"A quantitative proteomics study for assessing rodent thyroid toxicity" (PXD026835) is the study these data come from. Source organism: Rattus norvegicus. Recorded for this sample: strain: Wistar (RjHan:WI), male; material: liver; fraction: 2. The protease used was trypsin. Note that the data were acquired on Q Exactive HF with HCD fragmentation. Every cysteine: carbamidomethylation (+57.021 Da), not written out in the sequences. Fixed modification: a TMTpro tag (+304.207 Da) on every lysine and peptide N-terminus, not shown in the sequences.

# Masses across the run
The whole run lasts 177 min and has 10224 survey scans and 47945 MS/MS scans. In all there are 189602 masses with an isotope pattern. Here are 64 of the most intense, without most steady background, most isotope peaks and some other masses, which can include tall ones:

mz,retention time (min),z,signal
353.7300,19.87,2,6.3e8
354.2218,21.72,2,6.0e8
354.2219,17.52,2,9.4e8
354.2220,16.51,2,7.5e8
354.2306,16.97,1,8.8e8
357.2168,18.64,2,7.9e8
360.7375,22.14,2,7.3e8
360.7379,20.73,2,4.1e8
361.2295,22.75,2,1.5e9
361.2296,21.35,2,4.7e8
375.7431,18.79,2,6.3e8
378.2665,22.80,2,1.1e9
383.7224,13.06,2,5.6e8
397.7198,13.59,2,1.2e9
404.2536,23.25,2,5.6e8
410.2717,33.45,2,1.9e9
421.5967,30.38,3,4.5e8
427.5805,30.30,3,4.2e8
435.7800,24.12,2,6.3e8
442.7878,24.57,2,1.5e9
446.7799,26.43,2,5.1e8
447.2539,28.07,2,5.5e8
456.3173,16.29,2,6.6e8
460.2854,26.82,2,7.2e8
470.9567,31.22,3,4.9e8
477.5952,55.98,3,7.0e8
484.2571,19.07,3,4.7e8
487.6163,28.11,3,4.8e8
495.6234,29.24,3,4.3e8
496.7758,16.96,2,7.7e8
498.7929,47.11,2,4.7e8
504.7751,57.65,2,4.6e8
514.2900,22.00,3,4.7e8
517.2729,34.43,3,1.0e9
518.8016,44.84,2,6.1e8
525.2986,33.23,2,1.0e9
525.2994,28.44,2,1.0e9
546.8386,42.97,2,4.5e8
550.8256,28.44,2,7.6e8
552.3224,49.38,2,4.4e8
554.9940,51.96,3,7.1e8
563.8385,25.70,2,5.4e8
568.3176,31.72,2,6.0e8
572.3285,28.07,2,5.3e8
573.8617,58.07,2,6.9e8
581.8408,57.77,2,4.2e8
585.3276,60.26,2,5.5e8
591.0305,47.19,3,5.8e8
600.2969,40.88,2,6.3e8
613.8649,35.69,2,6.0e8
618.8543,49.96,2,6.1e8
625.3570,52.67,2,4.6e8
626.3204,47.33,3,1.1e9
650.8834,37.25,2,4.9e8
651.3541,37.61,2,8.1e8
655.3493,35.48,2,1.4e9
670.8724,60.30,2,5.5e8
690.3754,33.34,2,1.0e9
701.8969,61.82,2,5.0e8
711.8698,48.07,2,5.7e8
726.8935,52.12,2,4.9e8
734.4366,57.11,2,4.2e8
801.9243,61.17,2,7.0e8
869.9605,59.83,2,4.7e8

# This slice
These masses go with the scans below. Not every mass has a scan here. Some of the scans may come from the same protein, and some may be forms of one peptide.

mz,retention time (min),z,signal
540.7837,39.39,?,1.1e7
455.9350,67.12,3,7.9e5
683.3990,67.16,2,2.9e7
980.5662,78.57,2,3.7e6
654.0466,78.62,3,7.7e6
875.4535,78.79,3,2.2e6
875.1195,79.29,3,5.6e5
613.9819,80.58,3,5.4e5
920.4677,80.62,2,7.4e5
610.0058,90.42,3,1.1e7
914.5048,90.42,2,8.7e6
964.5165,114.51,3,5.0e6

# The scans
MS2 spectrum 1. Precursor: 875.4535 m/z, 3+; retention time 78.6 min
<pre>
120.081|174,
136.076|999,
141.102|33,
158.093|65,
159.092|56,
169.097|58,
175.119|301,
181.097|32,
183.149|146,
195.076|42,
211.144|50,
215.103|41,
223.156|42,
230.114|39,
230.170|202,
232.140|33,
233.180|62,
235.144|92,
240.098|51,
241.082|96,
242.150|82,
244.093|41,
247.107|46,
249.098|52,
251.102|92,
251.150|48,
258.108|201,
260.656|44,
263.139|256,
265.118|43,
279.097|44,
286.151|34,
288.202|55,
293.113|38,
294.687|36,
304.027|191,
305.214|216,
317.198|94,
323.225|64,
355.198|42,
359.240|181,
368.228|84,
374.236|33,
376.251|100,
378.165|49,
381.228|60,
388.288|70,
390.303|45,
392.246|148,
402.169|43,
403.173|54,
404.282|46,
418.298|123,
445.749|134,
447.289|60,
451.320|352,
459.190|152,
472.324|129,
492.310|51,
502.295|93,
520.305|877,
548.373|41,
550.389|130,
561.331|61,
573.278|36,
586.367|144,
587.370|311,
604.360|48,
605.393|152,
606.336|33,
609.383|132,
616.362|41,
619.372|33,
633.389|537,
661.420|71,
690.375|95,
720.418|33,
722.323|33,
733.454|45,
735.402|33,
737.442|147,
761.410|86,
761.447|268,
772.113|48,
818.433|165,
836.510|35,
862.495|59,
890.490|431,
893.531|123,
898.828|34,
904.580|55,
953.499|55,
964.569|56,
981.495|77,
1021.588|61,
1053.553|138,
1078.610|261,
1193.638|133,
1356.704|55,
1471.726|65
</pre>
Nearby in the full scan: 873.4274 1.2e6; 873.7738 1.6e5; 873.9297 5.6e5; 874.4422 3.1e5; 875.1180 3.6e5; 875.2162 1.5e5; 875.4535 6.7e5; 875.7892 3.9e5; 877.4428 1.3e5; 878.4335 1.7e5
Best candidate: SQIQEYVDYN[Deamidated]GGAGVQHIALR as its M+1 isotope (confidence 90%)
Peak assignments: y1 at 175.119 | y2 at 288.202 | y3 at 359.240 | y4 at 472.324 | y5 at 609.383 | y6 at 737.442 | y7 at 836.510 | y8 at 893.531 | y9 at 964.569 | y10 at 1021.588 | y11 at 1078.610 | y12 at 1193.638 | y13 at 1356.704 | y14 at 1471.726 | b1 at 392.246 | b2 at 520.305 | b3 at 633.389 | b4 at 761.447 | b5 at 890.490 | b6 at 1053.553 | y1-NH3 at 158.093 | y6-NH3 at 720.418 | b2-H2O at 502.295 | b3-NH3 at 616.362 | a2 at 492.310 | a3 at 605.393 | a4 at 733.454 | a5 at 862.495 | int. VD at 215.103 | int. HI-CO at 223.156 | int. QE-CO at 230.114 | int. YV-CO at 235.144 | int. QE-H2O at 240.098 | int. QI at 242.150 | int. DY-CO at 251.102 | int. HI at 251.150 | int. QE at 258.108 | int. YV at 263.139 | int. EY-CO at 265.118 | int. DY at 279.097 | int. EY at 293.113 | int. YVD at 378.165 | Imm-Y at 136.076 | tag ion at 305.214

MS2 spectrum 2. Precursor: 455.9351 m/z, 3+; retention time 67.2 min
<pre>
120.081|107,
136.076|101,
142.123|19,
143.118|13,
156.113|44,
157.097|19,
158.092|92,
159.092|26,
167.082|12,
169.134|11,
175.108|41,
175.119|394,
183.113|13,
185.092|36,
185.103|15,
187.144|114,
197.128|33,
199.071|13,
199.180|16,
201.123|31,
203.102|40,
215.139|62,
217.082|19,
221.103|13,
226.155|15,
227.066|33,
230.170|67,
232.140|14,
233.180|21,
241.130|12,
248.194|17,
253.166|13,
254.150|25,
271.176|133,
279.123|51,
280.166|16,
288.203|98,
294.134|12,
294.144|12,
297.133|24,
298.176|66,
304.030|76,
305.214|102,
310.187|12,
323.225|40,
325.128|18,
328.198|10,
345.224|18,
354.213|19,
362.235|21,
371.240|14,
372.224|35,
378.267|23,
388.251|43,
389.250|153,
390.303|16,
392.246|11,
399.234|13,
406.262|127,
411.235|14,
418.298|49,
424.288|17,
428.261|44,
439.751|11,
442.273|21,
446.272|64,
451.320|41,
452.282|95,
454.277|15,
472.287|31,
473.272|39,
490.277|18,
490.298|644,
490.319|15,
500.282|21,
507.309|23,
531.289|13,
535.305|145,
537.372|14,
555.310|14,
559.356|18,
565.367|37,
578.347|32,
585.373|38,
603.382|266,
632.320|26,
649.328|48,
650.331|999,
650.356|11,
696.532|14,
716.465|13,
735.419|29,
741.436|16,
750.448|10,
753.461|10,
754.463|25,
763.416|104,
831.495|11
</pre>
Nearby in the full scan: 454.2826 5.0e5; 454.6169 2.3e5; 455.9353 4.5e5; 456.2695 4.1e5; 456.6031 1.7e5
Best candidate: TEDIITTIR (confidence 99%)
Peak assignments: y1 at 175.119 | y2 at 288.203 | y3 at 389.250 | y4 at 490.298 | y5 at 603.382 | y6 at 716.465 | y7 at 831.495 | b1 at 406.262 | b2 at 535.305 | b3 at 650.331 | b4 at 763.416 | y1-NH3 at 158.092 | y2-NH3 at 271.176 | y3-H2O at 371.240 | y3-NH3 at 372.224 | y4-H2O at 472.287 | y4-NH3 at 473.272 | y5-H2O at 585.373 | b3-H2O at 632.320 | a1 at 378.267 | a2 at 507.309 | a4 at 735.419 | int. TT-CO at 175.108 | int. TT-H2O at 185.092 | int. IT-CO at 187.144 | int. IT-H2O at 197.128 | int. TT at 203.102 | int. IT at 215.139 | tag ion at 305.214

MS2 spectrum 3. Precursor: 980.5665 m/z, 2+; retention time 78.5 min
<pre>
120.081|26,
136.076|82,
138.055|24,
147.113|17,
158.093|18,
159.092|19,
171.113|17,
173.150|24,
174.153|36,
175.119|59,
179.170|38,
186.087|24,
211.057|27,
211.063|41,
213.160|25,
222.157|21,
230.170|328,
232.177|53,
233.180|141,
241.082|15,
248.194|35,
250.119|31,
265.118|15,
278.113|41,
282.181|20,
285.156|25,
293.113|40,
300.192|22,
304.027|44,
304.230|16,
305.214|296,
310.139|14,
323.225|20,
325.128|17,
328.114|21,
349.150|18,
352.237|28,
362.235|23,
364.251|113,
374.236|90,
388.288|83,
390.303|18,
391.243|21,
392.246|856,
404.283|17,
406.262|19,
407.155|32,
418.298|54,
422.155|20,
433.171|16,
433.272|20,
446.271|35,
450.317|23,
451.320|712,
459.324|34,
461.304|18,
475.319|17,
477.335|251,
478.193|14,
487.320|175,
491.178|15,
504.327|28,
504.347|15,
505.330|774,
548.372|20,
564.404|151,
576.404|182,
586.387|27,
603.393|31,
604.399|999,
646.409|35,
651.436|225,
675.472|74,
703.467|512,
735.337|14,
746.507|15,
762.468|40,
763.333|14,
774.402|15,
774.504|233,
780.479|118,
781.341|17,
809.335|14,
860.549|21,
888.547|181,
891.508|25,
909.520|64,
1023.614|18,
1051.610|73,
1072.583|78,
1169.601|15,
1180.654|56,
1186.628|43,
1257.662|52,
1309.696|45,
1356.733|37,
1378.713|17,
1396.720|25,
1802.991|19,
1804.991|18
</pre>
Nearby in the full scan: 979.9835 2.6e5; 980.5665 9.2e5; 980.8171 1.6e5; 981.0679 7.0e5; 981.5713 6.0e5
Best candidate: SIVVANYEESIK (confidence 99%)
Peak assignments: y1 at 451.320 | y2 at 564.404 | y3 at 651.436 | y4 at 780.479 | y5 at 909.520 | y6 at 1072.583 | y7 at 1186.628 | y8 at 1257.662 | y9 at 1356.733 | b1 at 392.246 | b2 at 505.330 | b3 at 604.399 | b4 at 703.467 | b5 at 774.504 | b6 at 888.547 | b7 at 1051.610 | b8 at 1180.654 | b9 at 1309.696 | b10 at 1396.720 | y4-H2O at 762.468 | y5-H2O at 891.508 | y7-NH3 at 1169.601 | b2-H2O at 487.320 | b3-H2O at 586.387 | b10-H2O at 1378.713 | a1 at 364.251 | a2 at 477.335 | a3 at 576.404 | a4 at 675.472 | a5 at 746.507 | a6 at 860.549 | a7 at 1023.614 | int. AN-CO at 158.093 | int. VA at 171.113 | int. AN at 186.087 | int. IV at 213.160 | int. NY-CO at 250.119 | int. YE-CO at 265.118 | int. NY at 278.113 | int. VAN at 285.156 | int. YE at 293.113 | int. ANY at 349.150 | int. NYE at 407.155 | int. YEE at 422.155 | int. ANYE at 478.193 | Imm-Y at 136.076 | tag ion at 305.214

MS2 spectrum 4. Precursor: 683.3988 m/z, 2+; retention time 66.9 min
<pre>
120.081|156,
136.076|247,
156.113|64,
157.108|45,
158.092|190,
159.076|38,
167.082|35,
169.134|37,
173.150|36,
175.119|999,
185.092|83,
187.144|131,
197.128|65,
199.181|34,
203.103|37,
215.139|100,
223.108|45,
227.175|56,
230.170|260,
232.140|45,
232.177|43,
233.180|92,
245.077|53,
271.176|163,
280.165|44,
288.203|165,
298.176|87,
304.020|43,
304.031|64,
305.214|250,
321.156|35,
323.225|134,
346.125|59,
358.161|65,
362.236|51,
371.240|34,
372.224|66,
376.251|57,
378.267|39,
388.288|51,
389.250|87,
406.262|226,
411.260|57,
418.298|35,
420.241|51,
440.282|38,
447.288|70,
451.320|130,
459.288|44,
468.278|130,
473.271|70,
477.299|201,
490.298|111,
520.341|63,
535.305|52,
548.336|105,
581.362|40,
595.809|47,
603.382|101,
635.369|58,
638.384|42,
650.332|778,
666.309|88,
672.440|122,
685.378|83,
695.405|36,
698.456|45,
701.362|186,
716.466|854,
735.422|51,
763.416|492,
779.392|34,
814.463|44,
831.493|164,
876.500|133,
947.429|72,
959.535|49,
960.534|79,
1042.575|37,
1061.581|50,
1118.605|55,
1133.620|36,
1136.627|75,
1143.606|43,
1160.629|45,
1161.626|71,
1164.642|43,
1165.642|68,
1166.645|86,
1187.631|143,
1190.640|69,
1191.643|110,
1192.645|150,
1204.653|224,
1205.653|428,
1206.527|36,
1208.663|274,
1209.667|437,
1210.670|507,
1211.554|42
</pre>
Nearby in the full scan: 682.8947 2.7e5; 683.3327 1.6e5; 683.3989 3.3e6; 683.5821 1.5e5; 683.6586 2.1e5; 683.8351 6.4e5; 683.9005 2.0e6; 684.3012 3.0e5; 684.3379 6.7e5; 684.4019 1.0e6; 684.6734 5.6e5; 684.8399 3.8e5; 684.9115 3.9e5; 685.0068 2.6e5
Same neutral mass as scan 2, in a different charge state and at about the same time. Recurring here: that scan's b4, y1, y2, y3, y4, y5, y6 and y7.
Best candidate: TEDIITTIR (confidence 99%)
Peak assignments: y1 at 175.119 | y2 at 288.203 | y3 at 389.250 | y4 at 490.298 | y5 at 603.382 | y6 at 716.466 | y7 at 831.493 | y8 at 960.534 | b1 at 406.262 | b2 at 535.305 | b3 at 650.332 | b4 at 763.416 | b5 at 876.500 | y1-H2O at 157.108 | y1-NH3 at 158.092 | y2-NH3 at 271.176 | y3-H2O at 371.240 | y3-NH3 at 372.224 | y4-NH3 at 473.271 | y6-H2O at 698.456 | y7-NH3 at 814.463 | b6-H2O at 959.535 | a1 at 378.267 | a4 at 735.422 | int. EDI at 358.161 | tag ion at 305.214
Looks chimeric with: DMDLYSYR (2+), giving b3 at 666.309 | y5 at 701.362 | b4 at 779.392 | y7 at 947.429

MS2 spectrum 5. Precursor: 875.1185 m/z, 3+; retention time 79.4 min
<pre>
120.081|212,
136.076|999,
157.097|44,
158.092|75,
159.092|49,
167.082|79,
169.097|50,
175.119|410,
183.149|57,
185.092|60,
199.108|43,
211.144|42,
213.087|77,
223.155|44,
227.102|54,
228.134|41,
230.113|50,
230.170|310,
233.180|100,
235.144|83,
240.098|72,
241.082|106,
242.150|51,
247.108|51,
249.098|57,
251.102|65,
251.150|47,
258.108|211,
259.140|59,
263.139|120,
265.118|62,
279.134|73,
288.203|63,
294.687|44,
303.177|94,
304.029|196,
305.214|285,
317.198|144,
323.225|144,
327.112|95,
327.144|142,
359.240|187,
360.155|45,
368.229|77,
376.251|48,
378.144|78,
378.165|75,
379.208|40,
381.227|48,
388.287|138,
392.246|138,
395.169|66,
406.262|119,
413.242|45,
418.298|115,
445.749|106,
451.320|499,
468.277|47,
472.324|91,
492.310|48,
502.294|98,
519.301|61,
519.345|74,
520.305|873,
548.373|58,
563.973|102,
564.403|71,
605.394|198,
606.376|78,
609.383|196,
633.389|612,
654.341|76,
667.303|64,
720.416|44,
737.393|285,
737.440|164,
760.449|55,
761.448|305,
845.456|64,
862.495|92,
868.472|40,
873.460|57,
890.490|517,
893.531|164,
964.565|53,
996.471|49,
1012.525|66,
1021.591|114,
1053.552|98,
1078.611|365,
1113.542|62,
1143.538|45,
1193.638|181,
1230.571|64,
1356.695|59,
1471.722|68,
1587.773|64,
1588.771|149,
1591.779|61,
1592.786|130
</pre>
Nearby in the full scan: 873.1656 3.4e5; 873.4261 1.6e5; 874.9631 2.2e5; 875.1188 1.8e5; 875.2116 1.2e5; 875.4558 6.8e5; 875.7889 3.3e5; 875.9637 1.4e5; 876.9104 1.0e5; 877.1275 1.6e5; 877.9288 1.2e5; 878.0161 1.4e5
Best candidate: SQIQEYVDYN[Deamidated]GGAGVQHIALR (confidence 99%)
Peak assignments: y1 at 175.119 | y2 at 288.203 | y3 at 359.240 | y4 at 472.324 | y5 at 609.383 | y6 at 737.440 | y8 at 893.531 | y9 at 964.565 | y10 at 1021.591 | y11 at 1078.611 | y12 at 1193.638 | y13 at 1356.695 | y14 at 1471.722 | b1 at 392.246 | b2 at 520.305 | b3 at 633.389 | b4 at 761.448 | b5 at 890.490 | b6 at 1053.552 | y1-NH3 at 158.092 | y6-NH3 at 720.416 | b2-H2O at 502.294 | b5-NH3 at 873.460 | a2 at 492.310 | a3 at 605.394 | a5 at 862.495 | int. GV at 157.097 | int. HI-CO at 223.155 | int. VQ at 228.134 | int. QE-CO at 230.113 | int. YV-CO at 235.144 | int. QE-H2O at 240.098 | int. QI at 242.150 | int. HI at 251.150 | int. QE at 258.108 | int. YV at 263.139 | int. YVD at 378.165 | int. QHI at 379.208 | Imm-Y at 136.076 | tag ion at 305.214

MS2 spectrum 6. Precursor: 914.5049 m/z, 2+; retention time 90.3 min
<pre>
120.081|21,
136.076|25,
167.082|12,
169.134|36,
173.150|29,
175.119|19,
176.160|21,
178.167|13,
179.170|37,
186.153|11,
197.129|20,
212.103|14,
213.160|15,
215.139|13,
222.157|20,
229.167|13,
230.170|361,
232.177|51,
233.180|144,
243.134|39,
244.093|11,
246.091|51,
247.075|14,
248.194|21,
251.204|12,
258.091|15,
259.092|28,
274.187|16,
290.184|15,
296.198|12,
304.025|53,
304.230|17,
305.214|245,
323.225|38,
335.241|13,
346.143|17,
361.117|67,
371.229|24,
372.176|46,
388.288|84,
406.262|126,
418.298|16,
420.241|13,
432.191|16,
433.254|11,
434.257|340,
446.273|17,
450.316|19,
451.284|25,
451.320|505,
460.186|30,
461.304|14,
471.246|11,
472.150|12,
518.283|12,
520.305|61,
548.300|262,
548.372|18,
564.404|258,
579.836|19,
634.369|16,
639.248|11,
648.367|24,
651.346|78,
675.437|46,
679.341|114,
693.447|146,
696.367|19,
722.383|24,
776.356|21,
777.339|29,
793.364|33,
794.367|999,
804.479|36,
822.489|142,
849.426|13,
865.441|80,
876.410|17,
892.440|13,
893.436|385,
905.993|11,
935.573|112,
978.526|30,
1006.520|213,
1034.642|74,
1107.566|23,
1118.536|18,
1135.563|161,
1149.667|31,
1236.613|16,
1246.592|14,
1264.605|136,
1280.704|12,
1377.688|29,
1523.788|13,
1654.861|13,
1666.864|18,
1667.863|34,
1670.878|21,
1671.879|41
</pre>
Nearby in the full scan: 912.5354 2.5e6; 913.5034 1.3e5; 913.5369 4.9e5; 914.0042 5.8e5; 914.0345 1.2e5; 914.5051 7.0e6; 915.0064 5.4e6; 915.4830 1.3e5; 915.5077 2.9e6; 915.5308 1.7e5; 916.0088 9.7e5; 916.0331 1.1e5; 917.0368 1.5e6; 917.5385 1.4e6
Best candidate: ENMDVLEELK (confidence 99%)
Peak assignments: y1 at 451.320 | y2 at 564.404 | y3 at 693.447 | y4 at 822.489 | y5 at 935.573 | y6 at 1034.642 | y7 at 1149.667 | y8 at 1280.704 | b1 at 434.257 | b2 at 548.300 | b3 at 679.341 | b4 at 794.367 | b5 at 893.436 | b6 at 1006.520 | b7 at 1135.563 | b8 at 1264.605 | b9 at 1377.688 | y3-H2O at 675.437 | y4-H2O at 804.479 | b4-H2O at 776.356 | b4-NH3 at 777.339 | b5-NH3 at 876.410 | b7-NH3 at 1118.536 | b8-H2O at 1246.592 | a1 at 406.262 | a2 at 520.305 | a3 at 651.346 | a5 at 865.441 | a6 at 978.526 | a7 at 1107.566 | a8 at 1236.613 | precursor-NH3^2 at 905.993 | int. VL at 213.160 | int. LE-CO at 215.139 | int. LE at 243.134 | int. NM at 246.091 | int. MD at 247.075 | int. EE at 259.092 | int. MDV at 346.143 | int. NMD at 361.117 | int. LEE at 372.176 | int. NMDV at 460.186 | int. VLEE at 471.246 | tag ion at 305.214

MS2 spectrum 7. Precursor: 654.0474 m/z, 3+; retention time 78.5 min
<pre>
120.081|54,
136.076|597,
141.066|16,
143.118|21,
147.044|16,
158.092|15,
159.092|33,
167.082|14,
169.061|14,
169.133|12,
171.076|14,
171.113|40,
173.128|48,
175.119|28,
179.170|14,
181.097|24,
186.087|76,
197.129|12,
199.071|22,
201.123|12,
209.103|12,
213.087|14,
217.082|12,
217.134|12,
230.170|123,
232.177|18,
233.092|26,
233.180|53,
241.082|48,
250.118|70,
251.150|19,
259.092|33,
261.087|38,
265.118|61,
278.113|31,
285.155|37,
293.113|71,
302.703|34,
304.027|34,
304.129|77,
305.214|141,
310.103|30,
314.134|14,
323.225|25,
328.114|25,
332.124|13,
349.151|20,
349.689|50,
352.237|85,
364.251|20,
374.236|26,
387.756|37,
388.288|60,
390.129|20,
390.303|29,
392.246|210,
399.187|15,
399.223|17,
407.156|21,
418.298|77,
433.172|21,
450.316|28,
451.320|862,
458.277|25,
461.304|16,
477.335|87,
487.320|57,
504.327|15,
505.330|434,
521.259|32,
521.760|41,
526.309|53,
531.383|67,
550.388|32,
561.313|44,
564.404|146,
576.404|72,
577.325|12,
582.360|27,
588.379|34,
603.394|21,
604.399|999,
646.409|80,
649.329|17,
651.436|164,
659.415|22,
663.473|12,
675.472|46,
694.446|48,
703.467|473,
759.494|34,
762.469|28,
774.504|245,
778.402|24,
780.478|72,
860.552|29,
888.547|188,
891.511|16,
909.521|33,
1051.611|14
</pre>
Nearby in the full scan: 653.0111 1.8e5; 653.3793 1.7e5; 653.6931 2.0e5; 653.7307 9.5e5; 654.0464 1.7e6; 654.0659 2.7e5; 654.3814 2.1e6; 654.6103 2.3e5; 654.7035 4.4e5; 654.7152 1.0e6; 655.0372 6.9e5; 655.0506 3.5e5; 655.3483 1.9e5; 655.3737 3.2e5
Same neutral mass as scan 3, at another charge and at about the same time. Shared peaks include scan 3's b5, b6, b7, y1, y2, y3, y4 and y5.
Best candidate: SIVVANYEESIK (confidence 99%)
Peak assignments: y1 at 451.320 | y2 at 564.404 | y3 at 651.436 | y4 at 780.478 | y5 at 909.521 | b1 at 392.246 | b2 at 505.330 | b3 at 604.399 | b4 at 703.467 | b5 at 774.504 | b6 at 888.547 | b7 at 1051.611 | y4-H2O at 762.469 | y5-H2O at 891.511 | b2-H2O at 487.320 | a1 at 364.251 | a2 at 477.335 | a3 at 576.404 | a4 at 675.472 | a6 at 860.552 | int. VA-CO at 143.118 | int. AN-CO at 158.092 | int. VA at 171.113 | int. SI-CO at 173.128 | int. AN at 186.087 | int. ES-H2O at 199.071 | int. SI at 201.123 | int. ES at 217.082 | int. EE-H2O at 241.082 | int. NY-CO at 250.118 | int. EE at 259.092 | int. YE-CO at 265.118 | int. NY at 278.113 | int. VAN at 285.155 | int. YE at 293.113 | int. ANY at 349.151 | int. NYE at 407.156 | Imm-Y at 136.076 | tag ion at 305.214

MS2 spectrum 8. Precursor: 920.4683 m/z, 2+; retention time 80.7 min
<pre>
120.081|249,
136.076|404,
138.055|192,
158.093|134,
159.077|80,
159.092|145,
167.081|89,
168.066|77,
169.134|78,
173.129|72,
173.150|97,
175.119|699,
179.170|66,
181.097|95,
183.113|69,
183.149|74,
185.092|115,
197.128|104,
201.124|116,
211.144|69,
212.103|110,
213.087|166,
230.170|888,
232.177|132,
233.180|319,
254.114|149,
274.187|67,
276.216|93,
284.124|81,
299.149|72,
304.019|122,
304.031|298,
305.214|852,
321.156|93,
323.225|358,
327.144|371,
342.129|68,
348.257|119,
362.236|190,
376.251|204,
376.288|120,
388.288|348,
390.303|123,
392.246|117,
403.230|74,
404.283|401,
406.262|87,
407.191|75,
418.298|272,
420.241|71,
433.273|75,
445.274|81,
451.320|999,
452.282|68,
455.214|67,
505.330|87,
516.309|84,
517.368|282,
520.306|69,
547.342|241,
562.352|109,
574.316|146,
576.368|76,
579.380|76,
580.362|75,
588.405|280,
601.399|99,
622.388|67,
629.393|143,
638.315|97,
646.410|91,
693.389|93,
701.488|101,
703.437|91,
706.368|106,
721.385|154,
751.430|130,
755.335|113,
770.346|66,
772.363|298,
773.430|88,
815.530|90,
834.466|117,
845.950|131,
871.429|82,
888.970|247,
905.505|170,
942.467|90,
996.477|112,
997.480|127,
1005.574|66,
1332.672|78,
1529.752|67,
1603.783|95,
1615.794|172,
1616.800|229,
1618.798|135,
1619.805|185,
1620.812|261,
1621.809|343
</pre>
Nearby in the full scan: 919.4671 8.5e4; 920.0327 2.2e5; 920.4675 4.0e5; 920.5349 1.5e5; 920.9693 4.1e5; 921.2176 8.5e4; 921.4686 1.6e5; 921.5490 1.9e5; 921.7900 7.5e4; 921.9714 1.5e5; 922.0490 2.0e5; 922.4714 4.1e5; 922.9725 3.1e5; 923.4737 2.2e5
Best candidate: GM[Oxidation]EFLAVPSSYYR (confidence 90%)
Peak assignments: y1 at 175.119 | y6 at 772.363 | y7 at 871.429 | y8 at 942.467 | b1 at 362.236 | b3 at 638.315 | y1-NH3 at 158.093 | y2-NH3 at 321.156 | y6-NH3 at 755.335 | b2-CH4SO at 445.274 | b3-CH4SO at 574.316 | b4-CH4SO at 721.385 | b5-CH4SO at 834.466 | b6-CH4SO at 905.505 | Imm-F at 120.081 | Imm-Y at 136.076 | tag ion at 305.214

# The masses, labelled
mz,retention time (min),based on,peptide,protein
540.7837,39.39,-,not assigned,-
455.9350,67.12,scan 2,TEDIITTIR,Hpd
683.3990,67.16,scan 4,TEDIITTIR,Hpd
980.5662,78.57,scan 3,SIVVANYEESIK,Hpd
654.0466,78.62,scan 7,SIVVANYEESIK,Hpd
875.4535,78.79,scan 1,SQIQEYVDYN[Deamidated]GGAGVQHIALR as its M+1 isotope,Hpd
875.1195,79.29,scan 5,SQIQEYVDYN[Deamidated]GGAGVQHIALR,Hpd
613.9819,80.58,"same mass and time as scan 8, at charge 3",GM[Oxidation]EFLAVPSSYYR,Hpd
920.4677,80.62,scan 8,GM[Oxidation]EFLAVPSSYYR,Hpd
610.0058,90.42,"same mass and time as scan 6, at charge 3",ENMDVLEELK,Hpd
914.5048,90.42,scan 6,ENMDVLEELK,Hpd
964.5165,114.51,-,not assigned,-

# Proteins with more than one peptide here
- Scans 1, 2, 3, 4, 5, 6, 7 and 8: 5 peptides of 4-hydroxyphenylpyruvate dioxygenase (Hpd, P32755). These scans cover residues 226-237, 250-279, 285-297 and 312-321 of its 393 residues.